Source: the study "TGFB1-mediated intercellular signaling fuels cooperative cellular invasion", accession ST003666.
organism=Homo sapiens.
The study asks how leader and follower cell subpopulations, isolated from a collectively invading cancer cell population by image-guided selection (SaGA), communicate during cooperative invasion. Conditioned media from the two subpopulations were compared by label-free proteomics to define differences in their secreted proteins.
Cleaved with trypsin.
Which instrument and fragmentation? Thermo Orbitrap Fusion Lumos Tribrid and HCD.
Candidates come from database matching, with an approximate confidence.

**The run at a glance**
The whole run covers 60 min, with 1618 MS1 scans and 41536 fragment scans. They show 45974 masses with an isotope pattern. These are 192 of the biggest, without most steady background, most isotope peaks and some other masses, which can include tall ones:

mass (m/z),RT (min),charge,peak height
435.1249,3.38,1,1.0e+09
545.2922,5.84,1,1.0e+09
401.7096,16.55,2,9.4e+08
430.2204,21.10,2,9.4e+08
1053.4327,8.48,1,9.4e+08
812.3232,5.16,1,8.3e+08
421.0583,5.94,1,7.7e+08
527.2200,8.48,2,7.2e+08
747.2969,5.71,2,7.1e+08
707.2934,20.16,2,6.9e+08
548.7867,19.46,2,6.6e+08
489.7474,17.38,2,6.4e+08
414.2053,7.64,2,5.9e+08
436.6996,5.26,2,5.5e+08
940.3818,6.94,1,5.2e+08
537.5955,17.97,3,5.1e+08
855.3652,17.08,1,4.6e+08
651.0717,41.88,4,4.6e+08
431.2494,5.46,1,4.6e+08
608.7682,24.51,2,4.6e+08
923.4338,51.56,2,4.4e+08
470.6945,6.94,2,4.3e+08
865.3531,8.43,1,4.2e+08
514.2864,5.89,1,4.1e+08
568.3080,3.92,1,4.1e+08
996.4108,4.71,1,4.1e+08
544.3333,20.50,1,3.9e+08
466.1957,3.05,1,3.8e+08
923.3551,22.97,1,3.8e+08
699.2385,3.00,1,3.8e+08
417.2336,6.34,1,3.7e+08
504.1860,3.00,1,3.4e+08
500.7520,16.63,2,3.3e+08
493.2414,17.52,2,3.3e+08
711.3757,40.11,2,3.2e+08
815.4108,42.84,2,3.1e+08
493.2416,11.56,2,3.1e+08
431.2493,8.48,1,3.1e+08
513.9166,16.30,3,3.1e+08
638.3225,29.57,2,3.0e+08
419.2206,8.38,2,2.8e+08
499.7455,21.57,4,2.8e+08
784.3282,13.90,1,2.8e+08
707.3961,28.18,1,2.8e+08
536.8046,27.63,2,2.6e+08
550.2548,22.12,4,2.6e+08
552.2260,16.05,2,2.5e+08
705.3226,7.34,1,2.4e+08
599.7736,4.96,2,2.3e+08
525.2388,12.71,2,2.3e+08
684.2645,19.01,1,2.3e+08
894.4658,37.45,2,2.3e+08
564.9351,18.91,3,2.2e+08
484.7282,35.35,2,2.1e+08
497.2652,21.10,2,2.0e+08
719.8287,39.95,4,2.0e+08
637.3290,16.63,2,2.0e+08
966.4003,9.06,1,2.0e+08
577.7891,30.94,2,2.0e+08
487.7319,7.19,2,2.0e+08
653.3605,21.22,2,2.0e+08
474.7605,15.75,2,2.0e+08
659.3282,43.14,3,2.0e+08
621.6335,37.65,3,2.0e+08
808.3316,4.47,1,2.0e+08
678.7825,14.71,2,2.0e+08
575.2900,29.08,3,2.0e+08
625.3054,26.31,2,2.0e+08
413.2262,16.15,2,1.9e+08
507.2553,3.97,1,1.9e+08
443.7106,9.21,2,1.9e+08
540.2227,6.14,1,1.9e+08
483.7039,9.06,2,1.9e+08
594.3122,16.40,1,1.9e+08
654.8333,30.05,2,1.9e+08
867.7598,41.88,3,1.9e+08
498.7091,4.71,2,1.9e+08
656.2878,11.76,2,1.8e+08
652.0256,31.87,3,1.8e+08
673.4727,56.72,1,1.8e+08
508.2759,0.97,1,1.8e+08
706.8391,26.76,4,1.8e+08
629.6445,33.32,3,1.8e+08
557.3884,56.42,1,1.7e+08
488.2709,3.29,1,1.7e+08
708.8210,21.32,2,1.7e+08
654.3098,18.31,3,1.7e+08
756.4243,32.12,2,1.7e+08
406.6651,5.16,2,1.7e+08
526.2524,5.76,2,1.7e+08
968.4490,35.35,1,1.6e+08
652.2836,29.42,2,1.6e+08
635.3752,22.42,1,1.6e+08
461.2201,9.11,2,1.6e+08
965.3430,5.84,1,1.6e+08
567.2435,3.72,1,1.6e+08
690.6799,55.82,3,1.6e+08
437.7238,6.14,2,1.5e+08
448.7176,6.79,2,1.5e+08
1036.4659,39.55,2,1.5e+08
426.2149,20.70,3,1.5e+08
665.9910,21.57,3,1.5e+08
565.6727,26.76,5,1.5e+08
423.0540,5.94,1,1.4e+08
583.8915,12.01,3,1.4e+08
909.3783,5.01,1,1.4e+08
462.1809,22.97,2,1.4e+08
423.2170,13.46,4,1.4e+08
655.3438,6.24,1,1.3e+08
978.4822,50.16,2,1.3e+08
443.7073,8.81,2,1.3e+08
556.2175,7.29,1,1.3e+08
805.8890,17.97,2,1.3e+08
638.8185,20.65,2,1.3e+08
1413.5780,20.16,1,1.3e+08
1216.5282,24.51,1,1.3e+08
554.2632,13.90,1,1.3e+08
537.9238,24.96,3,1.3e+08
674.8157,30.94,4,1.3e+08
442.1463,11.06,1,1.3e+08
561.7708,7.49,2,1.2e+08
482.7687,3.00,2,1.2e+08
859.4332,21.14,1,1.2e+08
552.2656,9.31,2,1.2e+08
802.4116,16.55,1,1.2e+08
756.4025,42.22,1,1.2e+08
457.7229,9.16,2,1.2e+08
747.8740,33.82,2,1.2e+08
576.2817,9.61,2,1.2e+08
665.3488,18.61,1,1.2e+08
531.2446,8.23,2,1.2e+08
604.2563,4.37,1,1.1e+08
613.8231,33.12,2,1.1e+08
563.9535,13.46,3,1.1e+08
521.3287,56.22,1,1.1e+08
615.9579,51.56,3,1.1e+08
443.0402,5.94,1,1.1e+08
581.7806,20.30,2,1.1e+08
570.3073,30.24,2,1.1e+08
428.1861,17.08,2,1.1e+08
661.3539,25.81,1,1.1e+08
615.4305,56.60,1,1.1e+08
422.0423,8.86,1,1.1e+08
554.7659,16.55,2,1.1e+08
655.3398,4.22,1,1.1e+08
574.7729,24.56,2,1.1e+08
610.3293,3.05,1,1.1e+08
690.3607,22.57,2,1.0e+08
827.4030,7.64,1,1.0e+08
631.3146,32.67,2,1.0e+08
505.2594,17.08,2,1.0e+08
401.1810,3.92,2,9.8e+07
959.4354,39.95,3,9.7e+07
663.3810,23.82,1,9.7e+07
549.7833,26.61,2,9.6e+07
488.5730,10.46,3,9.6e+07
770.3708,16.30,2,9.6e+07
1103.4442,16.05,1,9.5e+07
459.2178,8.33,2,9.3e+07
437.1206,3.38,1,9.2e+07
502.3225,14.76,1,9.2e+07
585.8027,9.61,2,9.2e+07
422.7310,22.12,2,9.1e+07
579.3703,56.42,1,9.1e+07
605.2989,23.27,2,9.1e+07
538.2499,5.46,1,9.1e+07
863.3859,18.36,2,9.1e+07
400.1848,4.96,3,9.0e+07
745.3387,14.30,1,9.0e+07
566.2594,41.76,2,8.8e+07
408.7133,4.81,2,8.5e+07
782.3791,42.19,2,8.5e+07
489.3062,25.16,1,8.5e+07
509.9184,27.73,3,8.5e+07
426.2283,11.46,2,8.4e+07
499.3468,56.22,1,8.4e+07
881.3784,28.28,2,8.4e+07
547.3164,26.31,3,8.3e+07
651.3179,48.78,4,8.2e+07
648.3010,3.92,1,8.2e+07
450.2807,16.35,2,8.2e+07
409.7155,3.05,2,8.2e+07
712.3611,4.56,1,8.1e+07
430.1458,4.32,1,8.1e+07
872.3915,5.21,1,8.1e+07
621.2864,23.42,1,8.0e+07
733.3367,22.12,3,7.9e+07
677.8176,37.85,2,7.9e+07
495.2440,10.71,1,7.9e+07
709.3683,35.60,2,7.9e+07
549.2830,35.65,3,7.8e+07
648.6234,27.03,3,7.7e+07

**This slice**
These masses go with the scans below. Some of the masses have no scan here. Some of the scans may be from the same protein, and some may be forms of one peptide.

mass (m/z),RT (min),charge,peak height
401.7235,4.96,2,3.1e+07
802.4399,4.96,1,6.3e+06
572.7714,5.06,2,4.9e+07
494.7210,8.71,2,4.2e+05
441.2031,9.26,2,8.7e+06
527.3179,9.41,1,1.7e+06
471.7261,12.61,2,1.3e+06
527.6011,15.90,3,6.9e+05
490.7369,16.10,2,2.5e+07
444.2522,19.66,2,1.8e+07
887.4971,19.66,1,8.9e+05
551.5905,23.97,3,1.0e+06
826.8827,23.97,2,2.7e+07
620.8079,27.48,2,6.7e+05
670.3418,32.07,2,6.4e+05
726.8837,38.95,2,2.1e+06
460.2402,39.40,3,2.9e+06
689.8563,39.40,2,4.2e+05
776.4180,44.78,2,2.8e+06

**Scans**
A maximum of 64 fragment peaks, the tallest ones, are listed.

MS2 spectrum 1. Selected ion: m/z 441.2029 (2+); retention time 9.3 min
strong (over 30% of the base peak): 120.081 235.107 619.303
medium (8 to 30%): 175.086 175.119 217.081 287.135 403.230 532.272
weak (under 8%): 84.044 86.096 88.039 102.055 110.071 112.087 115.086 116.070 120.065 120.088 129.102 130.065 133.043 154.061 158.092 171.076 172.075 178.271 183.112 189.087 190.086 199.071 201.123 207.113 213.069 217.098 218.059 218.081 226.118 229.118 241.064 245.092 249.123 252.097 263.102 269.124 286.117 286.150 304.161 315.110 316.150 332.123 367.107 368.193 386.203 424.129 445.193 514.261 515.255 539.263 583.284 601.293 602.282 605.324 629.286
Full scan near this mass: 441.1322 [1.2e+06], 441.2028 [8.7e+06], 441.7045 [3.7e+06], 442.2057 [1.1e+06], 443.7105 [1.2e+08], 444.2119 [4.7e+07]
Putative peptide: DFSEVER
Probability correct: 99%
Could also be: none in contention
Source protein: Plasminogen activator inhibitor 1 (SERPINE1, P05121)
Marked peaks: 84.044 -> immonium E-H2O, 88.039 -> a1+, 102.055 -> immonium E, 112.087 -> immonium R-NH3, 120.081 -> immonium F, 158.092 -> y1-NH3+, 175.119 -> y1+, 189.087 -> internal SE-CO, 199.071 -> internal SE-H2O, 201.123 -> internal EV-CO, 217.081 -> internal SE, 229.118 -> internal EV, 235.107 -> a2+, 245.092 -> b2-H2O+, 263.102 -> b2+, 286.150 -> y2-H2O+, 287.135 -> y2-NH3+, 304.161 -> y2+, 316.150 -> internal SEV, 332.123 -> b3-H2O+, 386.203 -> y3-NH3+, 403.230 -> y3+, 445.193 -> internal SEVE, 514.261 -> y4-H2O+, 532.272 -> y4+, 601.293 -> y5-H2O+, 602.282 -> y5-NH3+, 619.303 -> y5+

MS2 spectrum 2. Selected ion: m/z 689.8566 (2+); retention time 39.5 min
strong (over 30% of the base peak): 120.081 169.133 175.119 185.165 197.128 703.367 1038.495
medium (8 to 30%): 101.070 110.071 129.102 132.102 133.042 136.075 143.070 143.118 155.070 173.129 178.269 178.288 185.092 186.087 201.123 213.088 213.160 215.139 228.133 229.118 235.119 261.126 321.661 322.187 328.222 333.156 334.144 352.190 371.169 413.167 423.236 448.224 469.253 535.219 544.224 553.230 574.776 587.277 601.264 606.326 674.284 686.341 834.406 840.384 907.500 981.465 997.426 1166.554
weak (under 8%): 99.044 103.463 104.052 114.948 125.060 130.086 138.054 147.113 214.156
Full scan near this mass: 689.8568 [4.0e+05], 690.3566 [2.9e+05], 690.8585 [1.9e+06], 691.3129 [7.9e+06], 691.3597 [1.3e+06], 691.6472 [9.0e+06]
Putative peptide: LVQGFMPHFFR
Probability correct: 99%
Could also be: none in contention
Source protein: Plasminogen activator inhibitor 1 (SERPINE1, P05121)
Marked peaks: 101.070 -> immonium Q, 104.052 -> immonium M, 110.071 -> immonium H, 120.081 -> immonium F, 175.119 -> y1+, 185.165 -> a2+, 213.160 -> b2+, 322.187 -> y2+, 333.156 -> internal QGF, 352.190 -> y5++, 469.253 -> y3+, 686.341 -> y5-NH3+, 703.367 -> y5+, 834.406 -> y6+, 981.465 -> y7+, 1038.495 -> y8+, 1166.554 -> y9+

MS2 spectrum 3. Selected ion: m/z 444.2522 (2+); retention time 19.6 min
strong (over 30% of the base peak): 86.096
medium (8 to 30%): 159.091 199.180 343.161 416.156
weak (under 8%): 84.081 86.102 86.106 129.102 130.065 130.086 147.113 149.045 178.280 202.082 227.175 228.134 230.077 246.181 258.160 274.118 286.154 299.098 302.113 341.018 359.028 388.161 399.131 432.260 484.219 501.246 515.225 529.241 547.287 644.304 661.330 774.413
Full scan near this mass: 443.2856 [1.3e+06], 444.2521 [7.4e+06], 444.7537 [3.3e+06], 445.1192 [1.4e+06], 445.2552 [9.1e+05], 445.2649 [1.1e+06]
Putative peptide: IINDWVK
Probability correct: 99%
Could also be: none in contention
Source protein: Plasminogen activator inhibitor 1 (SERPINE1, P05121)
Marked peaks: 84.081 -> immonium K-NH3, 86.096 -> immonium L/I, 129.102 -> y1-H2O+, 130.086 -> y1-NH3+, 147.113 -> y1+, 159.091 -> immonium W, 199.180 -> a2+, 202.082 -> internal ND-CO, 227.175 -> b2+, 228.134 -> internal IN, 230.077 -> internal ND, 246.181 -> y2+, 258.160 -> internal WV-CO, 274.118 -> internal DW-CO, 286.154 -> internal WV, 302.113 -> internal DW, 343.161 -> internal IND, 416.156 -> internal NDW, 432.260 -> y3+, 515.225 -> internal NDWV, 529.241 -> internal INDW, 547.287 -> y4+, 644.304 -> y5-NH3+, 661.330 -> y5+, 774.413 -> y6+

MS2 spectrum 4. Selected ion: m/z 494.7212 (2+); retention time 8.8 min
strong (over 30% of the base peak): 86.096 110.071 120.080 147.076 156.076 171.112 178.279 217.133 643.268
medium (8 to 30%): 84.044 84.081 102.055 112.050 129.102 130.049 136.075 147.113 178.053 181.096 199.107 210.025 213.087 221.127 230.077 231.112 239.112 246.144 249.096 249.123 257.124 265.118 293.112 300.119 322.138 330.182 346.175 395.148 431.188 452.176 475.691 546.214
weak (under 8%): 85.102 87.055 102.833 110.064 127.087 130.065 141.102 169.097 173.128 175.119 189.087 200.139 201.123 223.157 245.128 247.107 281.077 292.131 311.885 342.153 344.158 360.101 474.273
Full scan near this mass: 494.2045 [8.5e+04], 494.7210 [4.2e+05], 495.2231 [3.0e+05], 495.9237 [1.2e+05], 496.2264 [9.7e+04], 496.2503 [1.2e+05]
Putative peptide: TPFPDSSTH
Probability correct: 99%
Could also be: none in contention
Source protein: Plasminogen activator inhibitor 1 (SERPINE1, P05121)
Marked peaks: 110.071 -> immonium H, 120.080 -> immonium F, 156.076 -> y1+, 171.112 -> a2+, 181.096 -> b2-H2O+, 199.107 -> b2+, 239.112 -> y2-H2O+, 257.124 -> y2+, 300.119 -> internal PDS, 322.138 -> y6++, 344.158 -> y3+, 346.175 -> b3+, 431.188 -> y4+, 546.214 -> y5+, 643.268 -> y6+

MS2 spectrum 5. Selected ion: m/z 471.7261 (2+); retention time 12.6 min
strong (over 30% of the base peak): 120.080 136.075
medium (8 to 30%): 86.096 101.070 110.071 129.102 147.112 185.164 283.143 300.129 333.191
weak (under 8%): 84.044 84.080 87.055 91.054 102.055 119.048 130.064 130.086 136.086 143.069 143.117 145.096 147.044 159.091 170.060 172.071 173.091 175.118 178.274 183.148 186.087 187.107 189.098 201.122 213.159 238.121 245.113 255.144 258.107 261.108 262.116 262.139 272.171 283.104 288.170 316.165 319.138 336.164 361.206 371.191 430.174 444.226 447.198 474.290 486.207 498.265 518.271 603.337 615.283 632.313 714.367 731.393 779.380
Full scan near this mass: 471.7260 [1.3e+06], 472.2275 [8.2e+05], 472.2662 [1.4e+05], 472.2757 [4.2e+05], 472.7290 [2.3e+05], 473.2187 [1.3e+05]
Putative peptide: YFNGQWK
Probability correct: 99%
Could also be: none in contention
Source protein: Plasminogen activator inhibitor 1 (SERPINE1, P05121)
Marked peaks: 84.044 -> immonium Q-NH3, 84.080 -> immonium K-NH3, 87.055 -> immonium N, 101.070 -> immonium Q, 120.080 -> immonium F, 129.102 -> y1-H2O+, 130.086 -> y1-NH3+, 136.075 -> immonium Y, 147.112 -> y1+, 159.091 -> immonium W, 172.071 -> internal NG, 186.087 -> internal GQ, 262.116 -> internal FN, 283.143 -> a2+, 300.129 -> internal NGQ, 316.165 -> y2-NH3+, 319.138 -> internal FNG, 333.191 -> y2+, 444.226 -> y3-NH3+, 447.198 -> internal FNGQ, 486.207 -> internal NGQW, 518.271 -> y4+, 615.283 -> y5-NH3+, 632.313 -> y5+, 779.380 -> y6+

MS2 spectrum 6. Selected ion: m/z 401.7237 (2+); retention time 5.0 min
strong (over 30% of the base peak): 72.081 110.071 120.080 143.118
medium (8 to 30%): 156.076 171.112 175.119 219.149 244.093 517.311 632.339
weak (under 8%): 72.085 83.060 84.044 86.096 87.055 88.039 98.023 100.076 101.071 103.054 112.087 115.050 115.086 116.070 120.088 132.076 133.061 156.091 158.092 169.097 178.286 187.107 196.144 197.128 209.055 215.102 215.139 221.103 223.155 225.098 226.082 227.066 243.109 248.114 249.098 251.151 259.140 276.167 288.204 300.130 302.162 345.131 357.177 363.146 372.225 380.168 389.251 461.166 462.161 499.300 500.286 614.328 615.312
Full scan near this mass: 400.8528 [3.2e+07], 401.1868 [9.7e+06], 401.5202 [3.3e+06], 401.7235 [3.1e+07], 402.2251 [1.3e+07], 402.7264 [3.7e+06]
Putative peptide: AVDQLTR
Probability correct: 99%
Could also be: none in contention
Source protein: Plasminogen activator inhibitor 1 (SERPINE1, P05121)
Marked peaks: 72.081 -> immonium V, 84.044 -> immonium Q-NH3, 86.096 -> immonium L/I, 88.039 -> immonium D, 101.071 -> immonium Q, 112.087 -> immonium R-NH3, 143.118 -> a2+, 158.092 -> y1-NH3+, 171.112 -> b2+, 175.119 -> y1+, 187.107 -> internal VD-CO, 197.128 -> internal LT-H2O, 215.102 -> internal VD, 215.139 -> internal LT, 244.093 -> internal DQ, 259.140 -> y2-NH3+, 276.167 -> y2+, 357.177 -> internal DQL, 372.225 -> y3-NH3+, 389.251 -> y3+, 499.300 -> y4-H2O+, 500.286 -> y4-NH3+, 517.311 -> y4+, 614.328 -> y5-H2O+, 615.312 -> y5-NH3+, 632.339 -> y5+

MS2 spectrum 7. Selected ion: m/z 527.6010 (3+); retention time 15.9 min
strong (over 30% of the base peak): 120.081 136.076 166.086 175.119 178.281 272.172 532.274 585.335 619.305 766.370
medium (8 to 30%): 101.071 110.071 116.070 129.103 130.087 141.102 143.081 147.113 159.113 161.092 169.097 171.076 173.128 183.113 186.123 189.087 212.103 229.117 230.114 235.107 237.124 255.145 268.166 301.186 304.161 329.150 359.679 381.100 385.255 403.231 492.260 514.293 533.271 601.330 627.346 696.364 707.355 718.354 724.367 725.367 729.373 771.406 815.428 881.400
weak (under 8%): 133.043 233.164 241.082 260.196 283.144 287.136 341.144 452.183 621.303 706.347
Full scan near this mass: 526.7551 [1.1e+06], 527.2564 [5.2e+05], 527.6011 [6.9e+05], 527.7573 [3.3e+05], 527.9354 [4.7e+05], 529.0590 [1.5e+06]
Against scan 1, this peptide measures about 699.39 Da heavier. Shared peaks include scan 1's y1+, y2+, y3+, y4+ and y5+.
Putative peptide: STVK(cam)QVDFSEVER
Probability correct: 70%
Could also be: another sequence or form, 30%
Source protein: Plasminogen activator inhibitor 1 (SERPINE1, P05121), if the peptide is right
Marked peaks: 101.071 -> immonium Q, 120.081 -> immonium F, 161.092 -> a2+, 171.076 -> b2-H2O+, 175.119 -> y1+, 189.087 -> b2+, 287.136 -> y2-NH3+, 304.161 -> y2+, 403.231 -> y3+, 532.274 -> y4+, 601.330 -> b5+, 619.305 -> y5+, 766.370 -> y6+, 815.428 -> b7+, 881.400 -> y7+

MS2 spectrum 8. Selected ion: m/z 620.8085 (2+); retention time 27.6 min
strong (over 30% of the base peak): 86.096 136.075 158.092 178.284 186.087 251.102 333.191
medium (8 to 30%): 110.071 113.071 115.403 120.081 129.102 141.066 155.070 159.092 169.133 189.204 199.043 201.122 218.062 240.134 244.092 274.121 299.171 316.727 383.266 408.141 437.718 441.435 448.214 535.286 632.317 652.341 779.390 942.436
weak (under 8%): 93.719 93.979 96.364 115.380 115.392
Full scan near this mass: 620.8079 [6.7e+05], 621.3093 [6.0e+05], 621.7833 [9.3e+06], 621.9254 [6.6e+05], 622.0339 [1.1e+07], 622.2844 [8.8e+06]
Relative to scan 5, this peptide measures about 298.16 Da heavier. Shared peaks include that scan's y2+, y5+ and y6+.
Putative peptide: NALYFNGQWK
Probability correct: 99%
Could also be: none in contention
Source protein: Plasminogen activator inhibitor 1 (SERPINE1, P05121)
Marked peaks: 86.096 -> immonium L/I, 120.081 -> immonium F, 129.102 -> y1-H2O+, 136.075 -> immonium Y, 158.092 -> a2+, 159.092 -> immonium W, 186.087 -> b2+, 299.171 -> b3+, 333.191 -> y2+, 632.317 -> y5+, 779.390 -> y6+, 942.436 -> y7+

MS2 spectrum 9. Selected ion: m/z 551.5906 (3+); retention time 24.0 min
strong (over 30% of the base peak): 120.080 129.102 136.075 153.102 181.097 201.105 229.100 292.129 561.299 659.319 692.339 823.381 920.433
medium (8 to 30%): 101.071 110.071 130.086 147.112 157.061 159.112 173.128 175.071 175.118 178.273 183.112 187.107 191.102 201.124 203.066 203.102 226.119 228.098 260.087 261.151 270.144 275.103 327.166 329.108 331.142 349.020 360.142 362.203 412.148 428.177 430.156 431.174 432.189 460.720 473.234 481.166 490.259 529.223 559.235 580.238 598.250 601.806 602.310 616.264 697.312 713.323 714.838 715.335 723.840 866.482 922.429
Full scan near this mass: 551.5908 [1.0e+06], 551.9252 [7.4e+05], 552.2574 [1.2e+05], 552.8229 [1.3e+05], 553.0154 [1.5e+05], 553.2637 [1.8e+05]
Putative peptide: SDGSTVSVPMMAQTNK
Probability correct: 99%
Could also be: none in contention
Source protein: Plasminogen activator inhibitor 1 (SERPINE1, P05121)
Marked peaks: 101.071 -> immonium Q, 129.102 -> y1-H2O+, 130.086 -> y1-NH3+, 147.112 -> y1+, 175.071 -> a2+, 203.066 -> b2+, 260.087 -> b3+, 261.151 -> y2+, 329.108 -> b4-H2O+, 331.142 -> internal MAQ, 360.142 -> internal PMM, 362.203 -> y3+, 430.156 -> b5-H2O+, 432.189 -> internal MAQT, 460.720 -> y8++, 473.234 -> y4-NH3+, 490.259 -> y4+, 529.223 -> b6-H2O+, 559.235 -> internal PMMAQ, 561.299 -> y5+, 616.264 -> b7-H2O+, 692.339 -> y6+, 823.381 -> y7+, 920.433 -> y8+

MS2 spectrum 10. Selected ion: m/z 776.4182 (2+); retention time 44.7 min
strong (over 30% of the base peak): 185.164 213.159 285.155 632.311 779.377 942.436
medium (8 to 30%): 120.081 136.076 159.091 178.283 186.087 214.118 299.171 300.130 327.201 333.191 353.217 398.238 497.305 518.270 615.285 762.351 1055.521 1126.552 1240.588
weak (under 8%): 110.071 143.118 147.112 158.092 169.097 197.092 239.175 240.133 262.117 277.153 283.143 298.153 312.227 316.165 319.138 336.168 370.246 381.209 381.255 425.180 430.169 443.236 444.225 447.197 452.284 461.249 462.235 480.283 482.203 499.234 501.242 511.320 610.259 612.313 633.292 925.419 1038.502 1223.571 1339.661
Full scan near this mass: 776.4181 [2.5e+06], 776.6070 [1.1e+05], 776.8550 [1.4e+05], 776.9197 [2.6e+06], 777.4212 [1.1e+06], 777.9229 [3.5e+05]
Relative to scan 8, the neutral mass is about 311.22 Da heavier. The peaks in common include that scan's y2+, y5+, y6+ and y7+. Moved by the same mass: that scan's b2+ to 497.305 (b5+ here).
Putative peptide: VLVNALYFNGQWK
Probability correct: 99%
Could also be: none in contention
Source protein: Plasminogen activator inhibitor 1 (SERPINE1, P05121)
Marked peaks: 120.081 -> immonium F, 136.076 -> immonium Y, 147.112 -> y1+, 158.092 -> internal NA-CO, 159.091 -> immonium W, 185.164 -> a2+, 186.087 -> internal NA, 213.159 -> b2+, 214.118 -> internal VN, 262.117 -> internal FN, 277.153 -> internal LY, 285.155 -> internal VNA, 299.171 -> internal NAL, 300.130 -> internal NGQ, 312.227 -> b3+, 316.165 -> y2-NH3+, 319.138 -> internal FNG, 327.201 -> internal LVN, 333.191 -> y2+, 398.238 -> internal LVNA, 425.180 -> internal YFN, 443.236 -> y3-H2O+, 444.225 -> y3-NH3+, 447.197 -> internal FNGQ, 461.249 -> y3+, 462.235 -> internal NALY, 480.283 -> b5-NH3+, 482.203 -> internal YFNG, 497.305 -> b5+, 501.242 -> y4-NH3+, 518.270 -> y4+, 615.285 -> y5-NH3+, 632.311 -> y5+, 762.351 -> y6-NH3+, 779.377 -> y6+, 925.419 -> y7-NH3+, 942.436 -> y7+, 1038.502 -> y8-NH3+, 1055.521 -> y8+, 1126.552 -> y9+, 1223.571 -> y10-NH3+, 1240.588 -> y10+, 1339.661 -> y11+

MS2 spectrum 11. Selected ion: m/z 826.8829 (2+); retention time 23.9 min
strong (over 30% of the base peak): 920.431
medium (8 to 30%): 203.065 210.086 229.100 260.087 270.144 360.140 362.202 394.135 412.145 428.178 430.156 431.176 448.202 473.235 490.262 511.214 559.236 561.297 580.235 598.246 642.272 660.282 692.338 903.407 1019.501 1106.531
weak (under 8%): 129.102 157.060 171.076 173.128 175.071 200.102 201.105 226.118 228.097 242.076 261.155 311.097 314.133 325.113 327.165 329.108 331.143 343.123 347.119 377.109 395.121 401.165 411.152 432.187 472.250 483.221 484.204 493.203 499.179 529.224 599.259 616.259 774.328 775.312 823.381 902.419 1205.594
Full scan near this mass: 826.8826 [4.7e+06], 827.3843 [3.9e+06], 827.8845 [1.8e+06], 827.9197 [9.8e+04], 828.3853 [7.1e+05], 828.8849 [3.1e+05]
The same neutral mass as scan 9, at another charge and at about the same time. Recurring here: scan 9's b3+, y2+, y3+, y4+, y5+, y6+, y7+ and y8+.
Putative peptide: SDGSTVSVPMMAQTNK
Probability correct: 99%
Could also be: none in contention
Source protein: Plasminogen activator inhibitor 1 (SERPINE1, P05121)
Marked peaks: 129.102 -> y1-H2O+, 175.071 -> a2+, 200.102 -> internal AQ, 201.105 -> internal PM-CO, 203.065 -> b2+, 229.100 -> internal PM, 242.076 -> b3-H2O+, 260.087 -> b3+, 261.155 -> y2+, 329.108 -> b4-H2O+, 331.143 -> internal MAQ, 347.119 -> b4+, 360.140 -> internal PMM, 362.202 -> y3+, 430.156 -> b5-H2O+, 431.176 -> internal PMMA, 432.187 -> internal MAQT, 472.250 -> y4-H2O+, 473.235 -> y4-NH3+, 490.262 -> y4+, 529.224 -> b6-H2O+, 559.236 -> internal PMMAQ, 561.297 -> y5+, 616.259 -> b7-H2O+, 660.282 -> internal PMMAQT, 692.338 -> y6+, 823.381 -> y7+, 902.419 -> y8-H2O+, 903.407 -> y8-NH3+, 920.431 -> y8+, 1019.501 -> y9+, 1106.531 -> y10+, 1205.594 -> y11+

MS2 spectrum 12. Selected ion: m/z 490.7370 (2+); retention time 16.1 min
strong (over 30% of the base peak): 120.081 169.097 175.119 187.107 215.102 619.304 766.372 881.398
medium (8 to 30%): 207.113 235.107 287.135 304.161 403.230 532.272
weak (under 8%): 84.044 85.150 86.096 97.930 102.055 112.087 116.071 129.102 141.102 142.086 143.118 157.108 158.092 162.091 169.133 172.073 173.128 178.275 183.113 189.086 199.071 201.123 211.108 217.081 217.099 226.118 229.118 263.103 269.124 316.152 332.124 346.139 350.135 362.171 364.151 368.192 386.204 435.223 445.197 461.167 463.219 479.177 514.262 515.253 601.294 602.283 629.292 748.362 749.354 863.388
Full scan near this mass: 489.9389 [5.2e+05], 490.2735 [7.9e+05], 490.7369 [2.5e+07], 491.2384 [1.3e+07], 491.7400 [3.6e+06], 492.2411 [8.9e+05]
Relative to scan 1, the neutral mass is about 99.07 Da heavier. Recurring here: scan 1's y1+, y2+, y3+, y4+ and y5+. Shifted by that mass: that scan's b2+ to 362.171 (b3+ here).
Putative peptide: VDFSEVER
Probability correct: 99%
Could also be: none in contention
Source protein: Plasminogen activator inhibitor 1 (SERPINE1, P05121)
Marked peaks: 84.044 -> immonium E-H2O, 102.055 -> immonium E, 112.087 -> immonium R-NH3, 120.081 -> immonium F, 157.108 -> y1-H2O+, 158.092 -> y1-NH3+, 175.119 -> y1+, 187.107 -> a2+, 189.086 -> internal SE-CO, 199.071 -> internal SE-H2O, 201.123 -> internal EV-CO, 207.113 -> internal FS-CO, 211.108 -> internal EV-H2O, 215.102 -> b2+, 217.081 -> internal SE, 229.118 -> internal EV, 235.107 -> internal FS, 263.103 -> internal DF, 287.135 -> y2-NH3+, 304.161 -> y2+, 316.152 -> internal SEV, 332.124 -> internal DFS-H2O, 346.139 -> internal FSE-H2O, 350.135 -> internal DFS, 362.171 -> b3+, 364.151 -> internal FSE, 386.204 -> y3-NH3+, 403.230 -> y3+, 463.219 -> internal FSEV, 479.177 -> internal DFSE, 514.262 -> y4-H2O+, 532.272 -> y4+, 601.294 -> y5-H2O+, 602.283 -> y5-NH3+, 619.304 -> y5+, 748.362 -> y6-H2O+, 766.372 -> y6+, 863.388 -> y7-H2O+, 881.398 -> y7+

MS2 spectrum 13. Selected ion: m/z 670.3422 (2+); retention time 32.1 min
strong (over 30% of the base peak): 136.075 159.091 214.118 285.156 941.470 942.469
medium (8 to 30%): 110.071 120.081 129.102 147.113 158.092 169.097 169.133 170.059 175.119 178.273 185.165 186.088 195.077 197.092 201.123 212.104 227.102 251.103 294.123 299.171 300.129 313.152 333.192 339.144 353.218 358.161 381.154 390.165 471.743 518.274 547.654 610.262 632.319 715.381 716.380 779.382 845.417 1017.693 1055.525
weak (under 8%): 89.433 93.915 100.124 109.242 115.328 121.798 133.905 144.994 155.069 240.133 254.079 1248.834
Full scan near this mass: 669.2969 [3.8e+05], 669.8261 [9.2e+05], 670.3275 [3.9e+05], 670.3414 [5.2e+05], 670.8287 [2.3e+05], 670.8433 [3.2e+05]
Compared with scan 8, the neutral mass is about 99.07 Da heavier. The peaks in common include that scan's y2+, y5+ and y6+. Moved by the same mass: that scan's b2+ to 285.156 (b3+ here).
Putative peptide: VNALYFNGQWK
Probability correct: 99%
Could also be: none in contention
Source protein: Plasminogen activator inhibitor 1 (SERPINE1, P05121)
Marked peaks: 120.081 -> immonium F, 129.102 -> y1-H2O+, 136.075 -> immonium Y, 147.113 -> y1+, 159.091 -> immonium W, 197.092 -> b2-NH3+, 214.118 -> b2+, 285.156 -> b3+, 299.171 -> internal NAL, 300.129 -> internal NGQ, 333.192 -> y2+, 518.274 -> y4+, 632.319 -> y5+, 779.382 -> y6+, 1055.525 -> y8+

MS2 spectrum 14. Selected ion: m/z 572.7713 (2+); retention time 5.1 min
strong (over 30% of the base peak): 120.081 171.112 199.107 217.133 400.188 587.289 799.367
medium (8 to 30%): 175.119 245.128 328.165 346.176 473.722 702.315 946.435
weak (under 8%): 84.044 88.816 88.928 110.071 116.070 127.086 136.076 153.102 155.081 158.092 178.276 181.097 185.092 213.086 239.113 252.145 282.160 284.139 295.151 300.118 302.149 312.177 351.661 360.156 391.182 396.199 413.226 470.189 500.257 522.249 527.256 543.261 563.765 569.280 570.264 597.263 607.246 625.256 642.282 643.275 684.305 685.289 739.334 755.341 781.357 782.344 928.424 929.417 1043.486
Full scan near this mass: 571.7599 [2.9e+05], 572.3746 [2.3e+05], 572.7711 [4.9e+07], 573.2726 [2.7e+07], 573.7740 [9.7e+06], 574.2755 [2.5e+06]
Against scan 4, the neutral mass is about 156.10 Da heavier. Recurring here: that scan's b2+ and b3+. Moved by the same mass: that scan's y1+ to 312.177 (y2+ here), y2+ to 413.226 (y3+ here), y3+ to 500.257 (y4+ here), y4+ to 587.289 (y5+ here), y5+ to 702.315 (y6+ here).
Putative peptide: TPFPDSSTHR
Probability correct: 99%
Could also be: none in contention
Source protein: Plasminogen activator inhibitor 1 (SERPINE1, P05121)
Marked peaks: 110.071 -> immonium H, 120.081 -> immonium F, 158.092 -> y1-NH3+, 171.112 -> a2+, 175.119 -> y1+, 181.097 -> b2-H2O+, 185.092 -> internal PD-CO, 199.107 -> b2+, 213.086 -> internal PD, 217.133 -> internal PF-CO, 239.113 -> internal TH, 245.128 -> internal PF, 295.151 -> y2-NH3+, 300.118 -> internal PDS, 312.177 -> y2+, 328.165 -> b3-H2O+, 346.176 -> b3+, 351.661 -> y6++, 360.156 -> internal FPD, 391.182 -> y7-H2O++, 396.199 -> y3-NH3+, 400.188 -> y7++, 413.226 -> y3+, 473.722 -> y8++, 500.257 -> y4+, 522.249 -> y9++, 563.765 -> precursor-H2O++, 569.280 -> y5-H2O+, 570.264 -> y5-NH3+, 587.289 -> y5+, 625.256 -> internal PDSSTH, 684.305 -> y6-H2O+, 685.289 -> y6-NH3+, 702.315 -> y6+, 781.357 -> y7-H2O+, 782.344 -> y7-NH3+, 799.367 -> y7+, 928.424 -> y8-H2O+, 929.417 -> y8-NH3+, 946.435 -> y8+, 1043.486 -> y9+

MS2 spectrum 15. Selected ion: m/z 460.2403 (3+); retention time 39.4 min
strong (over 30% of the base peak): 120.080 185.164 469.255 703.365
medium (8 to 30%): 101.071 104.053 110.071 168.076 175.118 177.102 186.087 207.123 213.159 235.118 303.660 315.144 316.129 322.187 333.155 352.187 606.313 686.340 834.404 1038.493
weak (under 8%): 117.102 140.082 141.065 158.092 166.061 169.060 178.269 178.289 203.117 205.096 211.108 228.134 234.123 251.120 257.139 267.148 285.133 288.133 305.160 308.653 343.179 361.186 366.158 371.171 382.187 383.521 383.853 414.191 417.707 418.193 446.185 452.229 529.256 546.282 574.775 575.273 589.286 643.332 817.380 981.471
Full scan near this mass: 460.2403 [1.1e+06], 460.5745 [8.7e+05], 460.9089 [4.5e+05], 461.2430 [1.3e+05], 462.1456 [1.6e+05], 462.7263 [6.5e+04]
Same neutral mass as scan 2, at another charge and at about the same time. The peaks in common include that scan's y1+, y2+, y3+, y5+, y5++, y6+, y7+ and y8+.
Putative peptide: LVQGFMPHFFR
Probability correct: 99%
Could also be: none in contention
Source protein: Plasminogen activator inhibitor 1 (SERPINE1, P05121)
Marked peaks: 101.071 -> immonium Q, 104.053 -> immonium M, 110.071 -> immonium H, 120.080 -> immonium F, 158.092 -> y1-NH3+, 175.118 -> y1+, 177.102 -> internal GF-CO, 185.164 -> a2+, 186.087 -> internal QG, 205.096 -> internal GF, 207.123 -> internal PH-CO, 213.159 -> b2+, 228.134 -> internal VQ, 235.118 -> internal PH, 257.139 -> internal HF-CO, 285.133 -> internal HF, 303.660 -> y4++, 305.160 -> y2-NH3+, 322.187 -> y2+, 333.155 -> internal QGF, 352.187 -> y5++, 366.158 -> internal MPH, 382.187 -> internal PHF, 417.707 -> y6++, 452.229 -> y3-NH3+, 469.255 -> y3+, 529.256 -> internal PHFF, 575.273 -> y9-NH3++, 589.286 -> y4-NH3+, 606.313 -> y4+, 686.340 -> y5-NH3+, 703.365 -> y5+, 817.380 -> y6-NH3+, 834.404 -> y6+, 981.471 -> y7+, 1038.493 -> y8+

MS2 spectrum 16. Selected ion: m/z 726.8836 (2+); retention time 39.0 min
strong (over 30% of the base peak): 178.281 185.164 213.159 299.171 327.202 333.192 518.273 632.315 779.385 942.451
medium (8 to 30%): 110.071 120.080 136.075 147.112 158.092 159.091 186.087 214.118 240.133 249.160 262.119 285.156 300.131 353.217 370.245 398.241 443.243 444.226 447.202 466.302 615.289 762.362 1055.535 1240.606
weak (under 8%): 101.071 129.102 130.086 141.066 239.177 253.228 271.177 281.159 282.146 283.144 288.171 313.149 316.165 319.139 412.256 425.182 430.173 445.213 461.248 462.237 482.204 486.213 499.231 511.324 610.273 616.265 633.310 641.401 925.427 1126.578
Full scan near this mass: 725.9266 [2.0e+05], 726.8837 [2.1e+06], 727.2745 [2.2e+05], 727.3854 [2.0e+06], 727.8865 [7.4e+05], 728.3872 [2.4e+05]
Compared with scan 10, the neutral mass is about 99.07 Da lighter. The peaks in common include scan 10's y2+, y3+, y4+, y5+, y6+, y7+, y8+ and y10+. Moved by the same mass: scan 10's b3+ to 213.159 (b2+ here), b5+ to 398.241 (b4+ here).
Putative peptide: LVNALYFNGQWK
Probability correct: 99%
Could also be: none in contention
Source protein: Plasminogen activator inhibitor 1 (SERPINE1, P05121)
Marked peaks: 101.071 -> immonium Q, 120.080 -> immonium F, 129.102 -> y1-H2O+, 130.086 -> y1-NH3+, 136.075 -> immonium Y, 147.112 -> y1+, 158.092 -> internal NA-CO, 159.091 -> immonium W, 185.164 -> a2+, 186.087 -> internal NA, 213.159 -> b2+, 214.118 -> internal VN, 262.119 -> internal FN, 285.156 -> internal VNA, 299.171 -> internal NAL, 300.131 -> internal NGQ, 316.165 -> y2-NH3+, 319.139 -> internal FNG, 327.202 -> b3+, 333.192 -> y2+, 370.245 -> a4+, 398.241 -> b4+, 425.182 -> internal YFN, 443.243 -> y3-H2O+, 444.226 -> y3-NH3+, 447.202 -> internal FNGQ, 461.248 -> y3+, 462.237 -> internal NALY, 482.204 -> internal YFNG, 486.213 -> internal NGQW, 511.324 -> b5+, 518.273 -> y4+, 615.289 -> y5-NH3+, 632.315 -> y5+, 762.362 -> y6-NH3+, 779.385 -> y6+, 925.427 -> y7-NH3+, 942.451 -> y7+, 1055.535 -> y8+, 1126.578 -> y9+, 1240.606 -> y10+

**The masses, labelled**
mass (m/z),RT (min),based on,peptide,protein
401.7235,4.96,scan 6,AVDQLTR,SERPINE1
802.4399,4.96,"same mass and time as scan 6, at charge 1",AVDQLTR,SERPINE1
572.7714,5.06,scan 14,TPFPDSSTHR,SERPINE1
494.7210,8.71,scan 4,TPFPDSSTH,SERPINE1
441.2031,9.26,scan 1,DFSEVER,SERPINE1
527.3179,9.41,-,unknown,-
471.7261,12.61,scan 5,YFNGQWK,SERPINE1
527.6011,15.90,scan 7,STVK(cam)QVDFSEVER (uncertain),"SERPINE1, if the peptide is right"
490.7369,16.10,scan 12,VDFSEVER,SERPINE1
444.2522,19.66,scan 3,IINDWVK,SERPINE1
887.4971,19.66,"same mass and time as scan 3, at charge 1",IINDWVK,SERPINE1
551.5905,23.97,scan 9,SDGSTVSVPMMAQTNK,SERPINE1
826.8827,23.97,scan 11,SDGSTVSVPMMAQTNK,SERPINE1
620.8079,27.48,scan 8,NALYFNGQWK,SERPINE1
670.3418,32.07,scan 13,VNALYFNGQWK,SERPINE1
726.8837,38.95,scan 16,LVNALYFNGQWK,SERPINE1
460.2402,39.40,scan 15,LVQGFMPHFFR,SERPINE1
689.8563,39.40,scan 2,LVQGFMPHFFR,SERPINE1
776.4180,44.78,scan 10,VLVNALYFNGQWK,SERPINE1

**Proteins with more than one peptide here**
- Scans 1, 2, 3, 4, 5, 6, 8, 9, 10, 11, 12, 13, 14, 15 and 16: 13 peptides of Plasminogen activator inhibitor 1 (SERPINE1, P05121). These scans cover residues 128-138, 147-154, 158-164, 179-185, 187-209 and 215-230 of its 402 residues. Scan 7 may belong here too.